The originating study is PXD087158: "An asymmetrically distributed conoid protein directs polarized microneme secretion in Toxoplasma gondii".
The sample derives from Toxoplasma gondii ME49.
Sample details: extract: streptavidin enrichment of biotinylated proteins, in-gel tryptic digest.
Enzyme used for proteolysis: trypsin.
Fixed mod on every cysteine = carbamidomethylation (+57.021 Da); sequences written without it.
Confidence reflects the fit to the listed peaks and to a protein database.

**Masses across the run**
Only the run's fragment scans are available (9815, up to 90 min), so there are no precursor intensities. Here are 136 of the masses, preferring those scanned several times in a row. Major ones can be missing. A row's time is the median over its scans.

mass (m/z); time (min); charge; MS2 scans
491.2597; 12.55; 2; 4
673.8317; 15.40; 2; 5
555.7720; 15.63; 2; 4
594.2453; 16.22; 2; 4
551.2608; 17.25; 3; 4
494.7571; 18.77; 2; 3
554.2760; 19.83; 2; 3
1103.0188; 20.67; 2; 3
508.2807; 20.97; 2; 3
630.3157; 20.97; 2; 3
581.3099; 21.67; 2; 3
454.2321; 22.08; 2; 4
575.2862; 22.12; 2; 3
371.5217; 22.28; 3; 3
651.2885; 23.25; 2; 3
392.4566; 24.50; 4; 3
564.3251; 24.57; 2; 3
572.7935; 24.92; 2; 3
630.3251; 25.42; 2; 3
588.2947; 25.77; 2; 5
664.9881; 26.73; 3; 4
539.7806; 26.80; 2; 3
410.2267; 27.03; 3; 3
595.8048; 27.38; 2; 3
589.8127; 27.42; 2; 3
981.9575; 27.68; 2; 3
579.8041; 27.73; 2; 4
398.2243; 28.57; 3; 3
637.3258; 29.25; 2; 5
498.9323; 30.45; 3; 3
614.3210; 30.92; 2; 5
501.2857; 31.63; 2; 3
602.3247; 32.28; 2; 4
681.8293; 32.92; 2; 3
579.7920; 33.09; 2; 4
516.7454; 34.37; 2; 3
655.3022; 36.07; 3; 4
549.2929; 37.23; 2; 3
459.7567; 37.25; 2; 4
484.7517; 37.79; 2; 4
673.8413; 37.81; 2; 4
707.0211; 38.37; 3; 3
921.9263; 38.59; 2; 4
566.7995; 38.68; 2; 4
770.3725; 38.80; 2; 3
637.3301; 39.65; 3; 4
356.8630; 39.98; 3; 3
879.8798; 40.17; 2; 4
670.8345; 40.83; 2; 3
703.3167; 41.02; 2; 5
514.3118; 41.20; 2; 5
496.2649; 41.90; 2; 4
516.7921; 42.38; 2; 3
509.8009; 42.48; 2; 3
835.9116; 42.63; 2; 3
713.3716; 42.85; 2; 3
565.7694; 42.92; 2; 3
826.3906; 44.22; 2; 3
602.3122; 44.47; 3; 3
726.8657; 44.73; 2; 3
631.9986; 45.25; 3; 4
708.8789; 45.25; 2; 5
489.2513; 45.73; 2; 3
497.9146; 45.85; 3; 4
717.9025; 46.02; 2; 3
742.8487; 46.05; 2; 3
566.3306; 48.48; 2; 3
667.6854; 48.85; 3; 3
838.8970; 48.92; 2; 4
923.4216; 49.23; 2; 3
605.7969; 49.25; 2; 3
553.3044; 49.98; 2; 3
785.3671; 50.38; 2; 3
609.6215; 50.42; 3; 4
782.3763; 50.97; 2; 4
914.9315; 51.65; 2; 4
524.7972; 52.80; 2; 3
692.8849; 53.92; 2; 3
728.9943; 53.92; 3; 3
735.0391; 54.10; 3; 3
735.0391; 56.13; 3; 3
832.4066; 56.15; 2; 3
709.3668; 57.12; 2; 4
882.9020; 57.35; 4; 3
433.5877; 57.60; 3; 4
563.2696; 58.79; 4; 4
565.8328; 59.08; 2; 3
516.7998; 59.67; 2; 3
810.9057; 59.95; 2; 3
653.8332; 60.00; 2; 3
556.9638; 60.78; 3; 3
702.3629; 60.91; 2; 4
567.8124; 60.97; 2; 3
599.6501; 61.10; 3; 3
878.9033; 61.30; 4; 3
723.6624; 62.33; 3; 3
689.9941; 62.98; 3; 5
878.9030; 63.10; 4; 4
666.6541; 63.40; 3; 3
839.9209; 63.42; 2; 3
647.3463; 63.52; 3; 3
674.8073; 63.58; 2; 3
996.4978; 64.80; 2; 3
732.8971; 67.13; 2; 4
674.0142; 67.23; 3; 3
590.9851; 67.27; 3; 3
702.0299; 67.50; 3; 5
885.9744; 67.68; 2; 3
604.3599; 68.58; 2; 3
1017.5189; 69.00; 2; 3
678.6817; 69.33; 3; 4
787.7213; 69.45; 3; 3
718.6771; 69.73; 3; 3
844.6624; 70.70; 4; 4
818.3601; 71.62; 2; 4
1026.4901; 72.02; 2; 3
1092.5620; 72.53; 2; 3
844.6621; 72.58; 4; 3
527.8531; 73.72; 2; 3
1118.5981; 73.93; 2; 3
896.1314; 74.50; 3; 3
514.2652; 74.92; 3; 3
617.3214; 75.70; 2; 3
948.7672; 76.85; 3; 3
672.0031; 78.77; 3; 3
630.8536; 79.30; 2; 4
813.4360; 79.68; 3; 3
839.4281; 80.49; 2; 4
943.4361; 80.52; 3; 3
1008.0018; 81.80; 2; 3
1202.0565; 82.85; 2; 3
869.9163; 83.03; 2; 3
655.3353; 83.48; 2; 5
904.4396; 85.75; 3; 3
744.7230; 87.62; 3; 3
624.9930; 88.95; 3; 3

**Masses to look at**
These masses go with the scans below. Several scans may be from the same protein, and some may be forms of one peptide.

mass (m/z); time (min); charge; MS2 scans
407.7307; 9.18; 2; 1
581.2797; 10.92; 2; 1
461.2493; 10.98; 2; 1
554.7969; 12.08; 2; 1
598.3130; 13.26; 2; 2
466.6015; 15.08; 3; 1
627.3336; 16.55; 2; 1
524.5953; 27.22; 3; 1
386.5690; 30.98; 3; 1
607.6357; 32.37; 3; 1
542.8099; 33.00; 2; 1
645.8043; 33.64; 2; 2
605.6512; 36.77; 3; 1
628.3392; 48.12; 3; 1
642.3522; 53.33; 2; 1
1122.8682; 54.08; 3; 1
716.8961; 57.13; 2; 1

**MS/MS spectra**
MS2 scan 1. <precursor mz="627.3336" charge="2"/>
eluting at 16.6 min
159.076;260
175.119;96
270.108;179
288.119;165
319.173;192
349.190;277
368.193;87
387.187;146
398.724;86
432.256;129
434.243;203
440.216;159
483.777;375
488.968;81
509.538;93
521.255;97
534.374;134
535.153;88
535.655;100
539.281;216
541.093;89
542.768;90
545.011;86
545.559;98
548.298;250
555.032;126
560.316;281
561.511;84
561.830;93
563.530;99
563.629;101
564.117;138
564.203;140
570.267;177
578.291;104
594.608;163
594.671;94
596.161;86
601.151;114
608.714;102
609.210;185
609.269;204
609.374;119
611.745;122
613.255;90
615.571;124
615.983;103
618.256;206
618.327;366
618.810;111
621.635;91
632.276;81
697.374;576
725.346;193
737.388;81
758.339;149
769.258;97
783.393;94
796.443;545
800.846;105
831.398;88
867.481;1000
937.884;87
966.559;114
ID: GTEVAVHQLGSR [99%]
Protein: GYF domain-containing protein (TGME49_298610, A0A125YK80)
Explained peaks:
m/z 159.08: b2
m/z 175.12: y1
m/z 270.11: b3-H2O
m/z 288.12: b3
m/z 319.17: y3
m/z 349.19: y6 2+
m/z 387.19: b4
m/z 398.72: y7 2+
m/z 432.26: y4
m/z 434.24: y8 2+
m/z 440.22: b5-H2O
m/z 483.78: y9 2+
m/z 539.28: b6-H2O
m/z 548.30: y10 2+
m/z 560.32: y5
m/z 618.33: parent-H2O 2+
m/z 697.37: y6
m/z 796.44: y7
m/z 867.48: y8

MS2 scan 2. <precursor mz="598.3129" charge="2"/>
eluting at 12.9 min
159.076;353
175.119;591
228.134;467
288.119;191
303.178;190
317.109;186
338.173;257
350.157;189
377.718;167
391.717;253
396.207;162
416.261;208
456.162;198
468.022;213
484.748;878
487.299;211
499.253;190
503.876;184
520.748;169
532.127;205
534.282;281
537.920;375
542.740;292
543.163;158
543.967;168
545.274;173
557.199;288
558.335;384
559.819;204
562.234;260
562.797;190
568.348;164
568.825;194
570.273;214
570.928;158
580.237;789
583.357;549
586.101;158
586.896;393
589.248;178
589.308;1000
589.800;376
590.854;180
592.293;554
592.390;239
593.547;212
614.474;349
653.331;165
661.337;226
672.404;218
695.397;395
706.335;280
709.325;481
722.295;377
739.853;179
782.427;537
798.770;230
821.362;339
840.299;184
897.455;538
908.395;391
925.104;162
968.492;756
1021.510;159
ID: AGVADSHAALQR [99%]
Protein: GYF domain-containing protein (TGME49_298610, A0A125YK80)
Explained peaks:
m/z 175.12: y1
m/z 228.13: b3
m/z 303.18: y2
m/z 391.72: y7 2+
m/z 416.26: y3
m/z 484.75: y9 2+
m/z 487.30: y4
m/z 534.28: y10 2+
m/z 558.34: y5
m/z 562.80: y11 2+
m/z 589.31: parent-H2O 2+
m/z 589.80: parent-NH3 2+
m/z 695.40: y6
m/z 709.33: b8
m/z 782.43: y7
m/z 897.46: y8
m/z 968.49: y9
m/z 1021.51: b11

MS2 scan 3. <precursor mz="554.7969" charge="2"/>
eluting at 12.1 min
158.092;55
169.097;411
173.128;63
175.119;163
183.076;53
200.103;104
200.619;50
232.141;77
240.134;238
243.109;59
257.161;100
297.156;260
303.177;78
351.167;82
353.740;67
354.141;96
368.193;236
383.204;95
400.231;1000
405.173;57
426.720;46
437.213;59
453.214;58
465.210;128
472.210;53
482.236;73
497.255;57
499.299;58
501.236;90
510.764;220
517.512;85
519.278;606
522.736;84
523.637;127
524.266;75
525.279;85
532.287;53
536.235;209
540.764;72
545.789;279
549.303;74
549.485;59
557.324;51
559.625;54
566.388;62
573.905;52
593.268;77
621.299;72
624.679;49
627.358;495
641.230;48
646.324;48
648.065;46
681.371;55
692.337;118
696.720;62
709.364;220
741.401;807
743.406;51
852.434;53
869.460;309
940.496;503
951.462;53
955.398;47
ID: APAQNAGVPAGR [99%]
Protein: GYF domain-containing protein (TGME49_298610, A0A125YK80)
Explained peaks:
m/z 158.09: y1-NH3
m/z 169.10: b2
m/z 175.12: y1
m/z 200.10: internal-AQ
m/z 232.14: y2
m/z 240.13: b3
m/z 243.11: internal-QN
m/z 297.16: internal-PAQ
m/z 303.18: y3
m/z 351.17: b4-NH3
m/z 368.19: b4
m/z 383.20: y4-NH3
m/z 400.23: y4
m/z 426.72: y9-NH3 2+
m/z 465.21: b5-NH3
m/z 482.24: b5
m/z 499.30: y5
m/z 510.76: y11-NH3 2+
m/z 519.28: y11 2+
m/z 545.79: parent-H2O 2+
m/z 593.27: b7-NH3
m/z 627.36: y7
m/z 681.37: a8
m/z 692.34: b8-NH3
m/z 709.36: b8
m/z 741.40: y8
m/z 852.43: y9-NH3
m/z 869.46: y9
m/z 940.50: y10

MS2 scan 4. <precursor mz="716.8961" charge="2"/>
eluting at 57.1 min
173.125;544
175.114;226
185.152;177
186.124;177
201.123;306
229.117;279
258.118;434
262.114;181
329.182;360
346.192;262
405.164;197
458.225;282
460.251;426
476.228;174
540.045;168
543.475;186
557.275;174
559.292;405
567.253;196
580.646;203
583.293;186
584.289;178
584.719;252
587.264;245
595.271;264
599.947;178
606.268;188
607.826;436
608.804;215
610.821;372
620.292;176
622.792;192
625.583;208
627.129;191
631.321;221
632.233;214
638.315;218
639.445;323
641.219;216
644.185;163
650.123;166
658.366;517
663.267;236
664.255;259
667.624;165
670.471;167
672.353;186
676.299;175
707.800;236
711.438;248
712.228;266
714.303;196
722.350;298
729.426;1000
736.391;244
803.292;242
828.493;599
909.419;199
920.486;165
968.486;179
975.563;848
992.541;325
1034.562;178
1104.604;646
ID: SLQEFVAVVNAQK [99%]
Protein: GYF domain-containing protein (TGME49_298610, A0A125YK80)
Explained peaks:
m/z 201.12: b2
m/z 329.18: b3
m/z 458.23: b4
m/z 460.25: y4
m/z 607.83: y11-H2O 2+
m/z 729.43: y7
m/z 828.49: y8
m/z 975.56: y9
m/z 1104.60: y10

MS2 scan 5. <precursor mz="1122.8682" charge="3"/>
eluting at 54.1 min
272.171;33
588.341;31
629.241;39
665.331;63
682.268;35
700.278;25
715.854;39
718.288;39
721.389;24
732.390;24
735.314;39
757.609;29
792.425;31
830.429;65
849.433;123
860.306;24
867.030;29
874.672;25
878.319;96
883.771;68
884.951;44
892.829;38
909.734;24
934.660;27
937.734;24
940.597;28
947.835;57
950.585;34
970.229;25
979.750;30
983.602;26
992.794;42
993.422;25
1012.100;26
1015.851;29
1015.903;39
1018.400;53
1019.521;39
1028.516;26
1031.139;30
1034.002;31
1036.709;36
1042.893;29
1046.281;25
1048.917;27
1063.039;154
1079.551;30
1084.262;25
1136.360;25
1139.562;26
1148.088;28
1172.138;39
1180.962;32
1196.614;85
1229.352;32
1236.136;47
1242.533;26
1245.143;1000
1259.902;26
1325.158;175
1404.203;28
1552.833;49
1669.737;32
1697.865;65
ID: ESLDDSACPPAVSPTAAPGLTPSGGGDSAFGPKPR [90%]
Protein: PPIC-type PPIASE domain-containing protein (TGME49_228040, S8EUZ2)
Explained peaks:
m/z 272.17: y2
m/z 629.24: b6-H2O
m/z 665.33: y14 2+
m/z 700.28: b7-H2O
m/z 715.85: y15 2+
m/z 718.29: b7
m/z 849.43: y18 2+
m/z 860.31: b8-H2O
m/z 878.32: b8
m/z 884.95: y19 2+
m/z 1019.52: y22 2+
m/z 1063.04: y23 2+
m/z 1148.09: y25 2+
m/z 1196.61: y26 2+
m/z 1236.14: y27-H2O 2+
m/z 1242.53: b12
m/z 1245.14: y27 2+
m/z 1325.16: y28 2+
m/z 1404.20: y30 2+
m/z 1669.74: b17
m/z 1697.87: y18

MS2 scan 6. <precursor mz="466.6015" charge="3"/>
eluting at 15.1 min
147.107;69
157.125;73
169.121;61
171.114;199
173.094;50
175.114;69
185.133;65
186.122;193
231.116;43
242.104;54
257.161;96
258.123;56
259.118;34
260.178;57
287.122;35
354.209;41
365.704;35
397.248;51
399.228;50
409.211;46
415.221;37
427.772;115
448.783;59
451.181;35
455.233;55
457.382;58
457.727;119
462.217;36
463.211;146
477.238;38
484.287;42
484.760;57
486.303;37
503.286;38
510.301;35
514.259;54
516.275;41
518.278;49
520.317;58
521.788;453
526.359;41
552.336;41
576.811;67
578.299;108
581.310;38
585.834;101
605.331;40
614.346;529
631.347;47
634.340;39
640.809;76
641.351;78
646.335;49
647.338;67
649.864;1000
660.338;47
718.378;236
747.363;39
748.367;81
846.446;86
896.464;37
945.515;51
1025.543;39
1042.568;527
ID: VAGKPVQSFSHIK [99%]
Protein: PPIC-type PPIASE domain-containing protein (TGME49_228040, S8EUZ2)
Explained peaks:
m/z 171.11: b2
m/z 186.12: internal-GK
m/z 257.16: internal-AGK
m/z 484.29: y4
m/z 521.79: y9 2+
m/z 585.83: y10 2+
m/z 614.35: y11 2+
m/z 641.35: y12-NH3 2+
m/z 649.86: y12 2+
m/z 846.45: y7
m/z 945.52: y8
m/z 1025.54: y9-NH3
m/z 1042.57: y9

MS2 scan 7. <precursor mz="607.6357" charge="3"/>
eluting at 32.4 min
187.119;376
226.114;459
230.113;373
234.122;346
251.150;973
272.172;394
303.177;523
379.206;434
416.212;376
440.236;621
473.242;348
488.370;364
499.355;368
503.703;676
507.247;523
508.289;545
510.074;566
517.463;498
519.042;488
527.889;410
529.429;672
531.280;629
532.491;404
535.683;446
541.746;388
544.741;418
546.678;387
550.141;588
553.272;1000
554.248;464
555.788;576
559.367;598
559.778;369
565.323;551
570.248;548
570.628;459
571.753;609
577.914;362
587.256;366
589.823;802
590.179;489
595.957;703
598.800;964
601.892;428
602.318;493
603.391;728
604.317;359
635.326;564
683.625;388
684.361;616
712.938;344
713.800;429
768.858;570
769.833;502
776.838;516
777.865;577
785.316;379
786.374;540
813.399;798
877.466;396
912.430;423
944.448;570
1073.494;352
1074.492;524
ID: LHQQQLEMEMLHQR [99%]
Protein: GYF domain-containing protein (TGME49_298610, A0A125YK80)
Explained peaks:
m/z 251.15: b2
m/z 303.18: y2
m/z 379.21: b3
m/z 440.24: y3
m/z 635.33: b5
m/z 684.36: y5
m/z 813.40: y6
m/z 877.47: b7
m/z 944.45: y7
m/z 1073.49: y8

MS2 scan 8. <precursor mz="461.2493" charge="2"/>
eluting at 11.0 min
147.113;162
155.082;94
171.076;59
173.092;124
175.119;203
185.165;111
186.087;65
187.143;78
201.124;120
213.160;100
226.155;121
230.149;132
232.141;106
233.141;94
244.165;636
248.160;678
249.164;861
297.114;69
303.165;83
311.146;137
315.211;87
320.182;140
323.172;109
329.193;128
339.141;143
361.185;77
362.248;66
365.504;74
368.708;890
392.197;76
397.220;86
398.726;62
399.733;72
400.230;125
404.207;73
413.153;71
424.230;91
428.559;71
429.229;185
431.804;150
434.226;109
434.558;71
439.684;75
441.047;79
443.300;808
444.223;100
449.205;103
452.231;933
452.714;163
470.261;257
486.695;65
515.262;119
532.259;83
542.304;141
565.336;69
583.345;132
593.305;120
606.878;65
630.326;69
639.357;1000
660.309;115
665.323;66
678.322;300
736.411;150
ID: AGGPPAAAGPR [99%]
Protein: GYF domain-containing protein (TGME49_298610, A0A125YK80)
Explained peaks:
m/z 175.12: y1
m/z 186.09: b3
m/z 320.18: y7 2+
m/z 323.17: internal-GPPA
m/z 329.19: y3
m/z 368.71: y8 2+
m/z 397.22: y9 2+
m/z 400.23: y4
m/z 542.30: y6
m/z 593.31: b8
m/z 639.36: y7
m/z 736.41: y8

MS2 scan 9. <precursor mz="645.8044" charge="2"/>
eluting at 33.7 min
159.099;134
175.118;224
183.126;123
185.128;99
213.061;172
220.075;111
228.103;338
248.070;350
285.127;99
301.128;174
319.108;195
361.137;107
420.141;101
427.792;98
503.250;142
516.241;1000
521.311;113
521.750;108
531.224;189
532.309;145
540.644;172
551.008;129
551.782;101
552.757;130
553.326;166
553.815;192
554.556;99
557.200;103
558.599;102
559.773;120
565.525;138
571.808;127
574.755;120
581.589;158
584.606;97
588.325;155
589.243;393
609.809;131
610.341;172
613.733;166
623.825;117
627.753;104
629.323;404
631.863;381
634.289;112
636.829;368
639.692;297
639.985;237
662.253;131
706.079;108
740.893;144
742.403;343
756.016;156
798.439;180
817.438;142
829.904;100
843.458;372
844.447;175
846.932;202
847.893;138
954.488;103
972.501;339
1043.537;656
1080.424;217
ID: SCAETLLPEDR [99%]
Protein: GYF domain-containing protein (TGME49_298610, A0A125YK80)
Explained peaks:
m/z 175.12: y1
m/z 220.08: a2
m/z 248.07: b2
m/z 319.11: b3
m/z 516.24: y4
m/z 629.32: y5
m/z 742.40: y6
m/z 843.46: y7
m/z 954.49: y8-H2O
m/z 972.50: y8
m/z 1043.54: y9

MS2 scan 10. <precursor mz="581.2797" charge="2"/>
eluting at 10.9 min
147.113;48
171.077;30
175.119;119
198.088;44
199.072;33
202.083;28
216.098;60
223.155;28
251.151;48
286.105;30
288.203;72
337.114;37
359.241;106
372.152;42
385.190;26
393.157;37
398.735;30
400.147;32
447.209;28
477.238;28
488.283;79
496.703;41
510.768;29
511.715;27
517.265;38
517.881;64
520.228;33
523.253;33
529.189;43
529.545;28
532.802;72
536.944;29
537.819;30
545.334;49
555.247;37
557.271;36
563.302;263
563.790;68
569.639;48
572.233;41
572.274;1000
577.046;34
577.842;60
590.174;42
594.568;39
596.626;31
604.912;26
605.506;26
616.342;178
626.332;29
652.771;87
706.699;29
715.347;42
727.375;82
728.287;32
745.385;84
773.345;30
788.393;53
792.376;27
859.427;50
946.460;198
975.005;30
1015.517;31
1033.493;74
ID: QSSNEQEALR [99%]
Protein: GYF domain-containing protein (TGME49_298610, A0A125YK80)
Explained peaks:
m/z 175.12: y1
m/z 198.09: b2-H2O
m/z 199.07: b2-NH3
m/z 202.08: internal-SN
m/z 216.10: b2
m/z 286.11: b3-NH3
m/z 288.20: y2
m/z 359.24: y3
m/z 372.15: internal-NEQ
m/z 400.15: b4-NH3
m/z 488.28: y4
m/z 529.19: b5-NH3
m/z 572.27: parent-H2O 2+
m/z 616.34: y5
m/z 727.38: y6-H2O
m/z 745.39: y6
m/z 859.43: y7
m/z 946.46: y8
m/z 1033.49: y9

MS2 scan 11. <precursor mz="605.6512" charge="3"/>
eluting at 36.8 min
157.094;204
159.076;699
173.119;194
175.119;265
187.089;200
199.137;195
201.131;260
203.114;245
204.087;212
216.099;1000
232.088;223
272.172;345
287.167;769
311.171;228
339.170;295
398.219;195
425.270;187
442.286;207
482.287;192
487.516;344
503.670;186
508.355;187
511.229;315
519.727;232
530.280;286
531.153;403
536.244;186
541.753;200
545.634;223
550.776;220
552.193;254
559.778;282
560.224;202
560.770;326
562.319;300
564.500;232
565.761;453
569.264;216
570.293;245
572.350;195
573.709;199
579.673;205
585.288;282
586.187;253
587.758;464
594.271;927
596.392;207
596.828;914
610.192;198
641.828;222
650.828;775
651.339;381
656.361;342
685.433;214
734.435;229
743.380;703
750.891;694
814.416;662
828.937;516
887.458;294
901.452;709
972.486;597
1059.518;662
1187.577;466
ID: SAGVSLLGASASASSSGHLR [99%]
Protein: GYF domain-containing protein (TGME49_298610, A0A125YK80)
Explained peaks:
m/z 159.08: b2
m/z 175.12: y1
m/z 216.10: b3
m/z 482.29: y4
m/z 585.29: y13-H2O 2+
m/z 641.83: y14-H2O 2+
m/z 650.83: y14 2+
m/z 743.38: y7
m/z 750.89: y16 2+
m/z 814.42: y8
m/z 828.94: y18 2+
m/z 901.45: y9
m/z 972.49: y10
m/z 1059.52: y11
m/z 1187.58: y13

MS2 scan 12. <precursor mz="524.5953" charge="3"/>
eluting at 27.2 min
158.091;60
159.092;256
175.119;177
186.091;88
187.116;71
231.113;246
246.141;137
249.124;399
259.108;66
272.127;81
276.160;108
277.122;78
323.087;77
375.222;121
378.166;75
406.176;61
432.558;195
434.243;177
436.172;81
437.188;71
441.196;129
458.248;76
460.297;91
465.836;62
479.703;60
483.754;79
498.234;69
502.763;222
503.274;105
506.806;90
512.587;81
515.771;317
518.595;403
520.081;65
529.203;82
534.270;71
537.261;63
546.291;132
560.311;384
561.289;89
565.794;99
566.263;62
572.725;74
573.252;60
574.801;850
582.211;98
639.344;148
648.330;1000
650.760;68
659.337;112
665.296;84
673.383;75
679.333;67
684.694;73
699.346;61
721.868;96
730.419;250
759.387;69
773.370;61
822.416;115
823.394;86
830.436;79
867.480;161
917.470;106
ID: EFFGSHHGLGQVTR [99%]
Protein: GYF domain-containing protein (TGME49_298610, A0A125YK80)
Explained peaks:
m/z 158.09: y1-NH3
m/z 175.12: y1
m/z 249.12: a2
m/z 259.11: b2-H2O
m/z 277.12: b2
m/z 406.18: b3-H2O
m/z 432.56: y12 3+
m/z 434.24: y8 2+
m/z 441.20: b8-H2O 2+
m/z 502.76: y9 2+
m/z 518.60: parent-H2O 3+
m/z 546.29: y10 2+
m/z 560.31: y5
m/z 565.79: y11-H2O 2+
m/z 574.80: y11 2+
m/z 648.33: y12 2+
m/z 699.35: b13 2+
m/z 721.87: y13 2+
m/z 730.42: y7
m/z 867.48: y8

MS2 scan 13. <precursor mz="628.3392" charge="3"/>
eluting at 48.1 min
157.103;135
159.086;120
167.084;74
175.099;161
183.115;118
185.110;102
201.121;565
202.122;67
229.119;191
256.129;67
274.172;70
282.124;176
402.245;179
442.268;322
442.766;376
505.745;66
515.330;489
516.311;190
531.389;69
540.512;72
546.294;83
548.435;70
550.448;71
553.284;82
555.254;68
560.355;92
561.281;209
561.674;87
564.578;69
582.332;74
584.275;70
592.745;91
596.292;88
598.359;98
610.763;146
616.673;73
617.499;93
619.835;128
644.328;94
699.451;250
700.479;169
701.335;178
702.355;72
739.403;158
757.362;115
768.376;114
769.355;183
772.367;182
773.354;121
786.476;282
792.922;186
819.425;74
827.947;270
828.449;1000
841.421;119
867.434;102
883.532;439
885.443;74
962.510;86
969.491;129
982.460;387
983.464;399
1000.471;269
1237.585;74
ID: EVAGSRGEVDPSALIQVR [90%]
Protein: GYF domain-containing protein (TGME49_298610, A0A125YK80)
Explained peaks:
m/z 201.12: a2
m/z 229.12: b2
m/z 256.13: internal-PSA
m/z 402.25: y3
m/z 442.27: y8 2+
m/z 515.33: y4
m/z 584.28: b12-NH3 2+
m/z 699.45: y6
m/z 769.36: b8-NH3
m/z 786.48: y7
m/z 819.43: y16-NH3 2+
m/z 827.95: y16 2+
m/z 867.43: b9-H2O
m/z 883.53: y8
m/z 885.44: b9
m/z 982.46: b10-H2O
m/z 983.46: b10-H2O iso1
m/z 1000.47: b10
m/z 1237.59: b13-H2O

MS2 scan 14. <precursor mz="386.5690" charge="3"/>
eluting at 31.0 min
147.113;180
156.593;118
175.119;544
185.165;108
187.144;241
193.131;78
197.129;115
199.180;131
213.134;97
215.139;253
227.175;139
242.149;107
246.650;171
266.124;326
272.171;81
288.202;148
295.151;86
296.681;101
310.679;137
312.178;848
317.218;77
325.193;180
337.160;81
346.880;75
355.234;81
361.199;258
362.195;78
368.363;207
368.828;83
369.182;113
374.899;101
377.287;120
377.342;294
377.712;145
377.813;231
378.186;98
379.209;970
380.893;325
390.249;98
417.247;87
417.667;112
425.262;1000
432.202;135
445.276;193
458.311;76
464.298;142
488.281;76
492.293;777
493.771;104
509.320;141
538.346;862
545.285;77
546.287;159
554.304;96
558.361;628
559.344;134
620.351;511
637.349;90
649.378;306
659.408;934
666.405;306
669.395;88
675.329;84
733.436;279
ID: HQLLQLLHR [99%]
Protein: GYF domain-containing protein (TGME49_298610, A0A125YK80)
Explained peaks:
m/z 156.59: y2 2+
m/z 175.12: y1
m/z 199.18: internal-LL-CO
m/z 213.13: y3 2+
m/z 227.18: internal-LL
m/z 242.15: internal-QL
m/z 246.65: b4 2+
m/z 266.12: b2
m/z 295.15: y2-NH3
m/z 310.68: b5 2+
m/z 312.18: y2
m/z 325.19: y5-NH3 2+
m/z 355.23: internal-QLL
m/z 361.20: b3-H2O
m/z 379.21: b3
m/z 380.89: parent-NH3 3+
m/z 390.25: y6 2+
m/z 425.26: y3
m/z 464.30: a4
m/z 492.29: b4
m/z 538.35: y4
m/z 620.35: b5
m/z 649.38: y5-NH3
m/z 666.41: y5
m/z 733.44: b6

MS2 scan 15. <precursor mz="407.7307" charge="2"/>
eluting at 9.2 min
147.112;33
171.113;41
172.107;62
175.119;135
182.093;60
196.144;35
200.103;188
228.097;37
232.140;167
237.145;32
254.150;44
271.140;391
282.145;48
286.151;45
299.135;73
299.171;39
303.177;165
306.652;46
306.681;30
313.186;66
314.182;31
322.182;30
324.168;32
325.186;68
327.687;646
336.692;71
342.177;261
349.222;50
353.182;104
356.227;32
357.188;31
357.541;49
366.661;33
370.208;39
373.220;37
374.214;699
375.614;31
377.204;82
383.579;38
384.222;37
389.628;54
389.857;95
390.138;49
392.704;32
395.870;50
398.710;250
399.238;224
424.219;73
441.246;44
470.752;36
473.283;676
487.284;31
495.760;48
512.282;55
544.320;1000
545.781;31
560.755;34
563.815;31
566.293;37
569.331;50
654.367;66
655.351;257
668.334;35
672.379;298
ID: AAQAVAAGR [99%]
Protein: PPIC-type PPIASE domain-containing protein (TGME49_228040, S8EUZ2)
Explained peaks:
m/z 171.11: internal-AV
m/z 172.11: internal-AQ-CO
m/z 175.12: y1
m/z 200.10: internal-AQ
m/z 232.14: y2
m/z 237.15: y5 2+
m/z 271.14: b3
m/z 286.15: y3-NH3
m/z 299.17: internal-QAV
m/z 303.18: y3
m/z 313.19: internal-AVAA
m/z 314.18: a4
m/z 324.17: b4-H2O
m/z 336.69: y7 2+
m/z 342.18: b4
m/z 357.19: y4-NH3
m/z 370.21: internal-AQAV
m/z 374.21: y4
m/z 424.22: b5-NH3
m/z 441.25: b5
m/z 473.28: y5
m/z 512.28: b6
m/z 544.32: y6
m/z 566.29: b7-NH3
m/z 655.35: y7-NH3
m/z 672.38: y7

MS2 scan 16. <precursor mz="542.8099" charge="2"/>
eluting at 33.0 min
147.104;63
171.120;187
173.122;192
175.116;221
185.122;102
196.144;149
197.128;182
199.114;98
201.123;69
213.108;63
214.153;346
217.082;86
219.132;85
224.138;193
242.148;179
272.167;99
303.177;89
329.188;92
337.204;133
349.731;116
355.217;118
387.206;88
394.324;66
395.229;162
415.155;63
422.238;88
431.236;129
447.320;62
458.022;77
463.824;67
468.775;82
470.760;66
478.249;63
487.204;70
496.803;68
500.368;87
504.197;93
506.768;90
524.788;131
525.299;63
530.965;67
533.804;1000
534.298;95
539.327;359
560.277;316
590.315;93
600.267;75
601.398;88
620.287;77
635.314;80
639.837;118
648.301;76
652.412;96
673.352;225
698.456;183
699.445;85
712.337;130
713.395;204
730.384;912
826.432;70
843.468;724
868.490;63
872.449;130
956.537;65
ID: QLLGLEQQR [99%]
Protein: GYF domain-containing protein (TGME49_298610, A0A125YK80)
Explained peaks:
m/z 175.12: y1
m/z 214.15: a2
m/z 224.14: b2-H2O
m/z 242.15: b2
m/z 303.18: y2
m/z 395.23: b4-NH3
m/z 422.24: y7 2+
m/z 431.24: y3
m/z 533.80: parent-H2O 2+
m/z 534.30: parent-NH3 2+
m/z 560.28: y4
m/z 673.35: y5
m/z 730.38: y6
m/z 826.43: y7-NH3
m/z 843.47: y7
m/z 956.54: y8

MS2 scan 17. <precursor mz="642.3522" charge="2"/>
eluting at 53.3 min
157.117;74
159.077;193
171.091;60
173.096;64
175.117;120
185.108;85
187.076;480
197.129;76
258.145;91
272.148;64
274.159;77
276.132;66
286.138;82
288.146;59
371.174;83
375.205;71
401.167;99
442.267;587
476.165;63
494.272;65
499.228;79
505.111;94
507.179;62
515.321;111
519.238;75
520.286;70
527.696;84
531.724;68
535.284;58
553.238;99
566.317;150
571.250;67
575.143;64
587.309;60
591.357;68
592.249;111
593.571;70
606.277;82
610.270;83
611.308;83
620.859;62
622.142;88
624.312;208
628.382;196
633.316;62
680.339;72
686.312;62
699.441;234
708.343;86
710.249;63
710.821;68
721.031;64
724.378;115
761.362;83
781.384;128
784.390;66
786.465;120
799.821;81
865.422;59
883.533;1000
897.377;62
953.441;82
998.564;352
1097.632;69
Against scan 13, the neutral mass is about 599.31 Da lighter. The peaks in common include scan 13's y4, y6, y7, y8 and y8 2+. Shifted by that mass: that scan's b9 to 286.14 (b3 here), b10 to 401.17 (b4 here).
ID: GEVDPSALIQVR [99%]
Protein: GYF domain-containing protein (TGME49_298610, A0A125YK80)
Explained peaks:
m/z 159.08: a2
m/z 175.12: y1
m/z 258.15: a3
m/z 286.14: b3
m/z 401.17: b4
m/z 442.27: y8 2+
m/z 515.32: y4
m/z 699.44: y6
m/z 786.47: y7
m/z 883.53: y8
m/z 998.56: y9
m/z 1097.63: y10

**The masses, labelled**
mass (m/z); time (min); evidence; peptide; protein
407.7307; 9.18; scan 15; AAQAVAAGR; PPIC-type PPIASE domain-containing protein (S8EUZ2)
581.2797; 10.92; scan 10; QSSNEQEALR; GYF domain-containing protein (A0A125YK80)
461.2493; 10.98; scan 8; AGGPPAAAGPR; GYF domain-containing protein (A0A125YK80)
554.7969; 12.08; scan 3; APAQNAGVPAGR; GYF domain-containing protein (A0A125YK80)
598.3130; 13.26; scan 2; AGVADSHAALQR; GYF domain-containing protein (A0A125YK80)
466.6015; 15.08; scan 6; VAGKPVQSFSHIK; PPIC-type PPIASE domain-containing protein (S8EUZ2)
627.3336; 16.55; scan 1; GTEVAVHQLGSR; GYF domain-containing protein (A0A125YK80)
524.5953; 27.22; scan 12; EFFGSHHGLGQVTR; GYF domain-containing protein (A0A125YK80)
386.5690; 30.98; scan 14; HQLLQLLHR; GYF domain-containing protein (A0A125YK80)
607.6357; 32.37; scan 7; LHQQQLEMEMLHQR; GYF domain-containing protein (A0A125YK80)
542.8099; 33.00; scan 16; QLLGLEQQR; GYF domain-containing protein (A0A125YK80)
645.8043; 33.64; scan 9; SCAETLLPEDR; GYF domain-containing protein (A0A125YK80)
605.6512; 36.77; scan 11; SAGVSLLGASASASSSGHLR; GYF domain-containing protein (A0A125YK80)
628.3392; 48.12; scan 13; EVAGSRGEVDPSALIQVR; GYF domain-containing protein (A0A125YK80)
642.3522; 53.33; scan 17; GEVDPSALIQVR; GYF domain-containing protein (A0A125YK80)
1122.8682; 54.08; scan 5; ESLDDSACPPAVSPTAAPGLTPSGGGDSAFGPKPR; PPIC-type PPIASE domain-containing protein (S8EUZ2)
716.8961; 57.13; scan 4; SLQEFVAVVNAQK; GYF domain-containing protein (A0A125YK80)

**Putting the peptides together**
- Scans 1, 2, 3, 4, 7, 8, 9, 10, 11, 12, 13, 14, 16 and 17: 14 peptides of GYF domain-containing protein (TGME49_298610, A0A125YK80). These scans cover residues 160-171, 806-816, 1144-1155, 1261-1269, 1278-1297, 1326-1334, 1346-1363, 1377-1390, 1406-1417, 1431-1440, 1554-1567, 1683-1693 and 2074-2086 of its 2331 residues.
- Scans 5, 6 and 15: 3 peptides of PPIC-type PPIASE domain-containing protein (TGME49_228040, S8EUZ2). These scans cover residues 157-165, 176-188 and 299-333 of its 912 residues.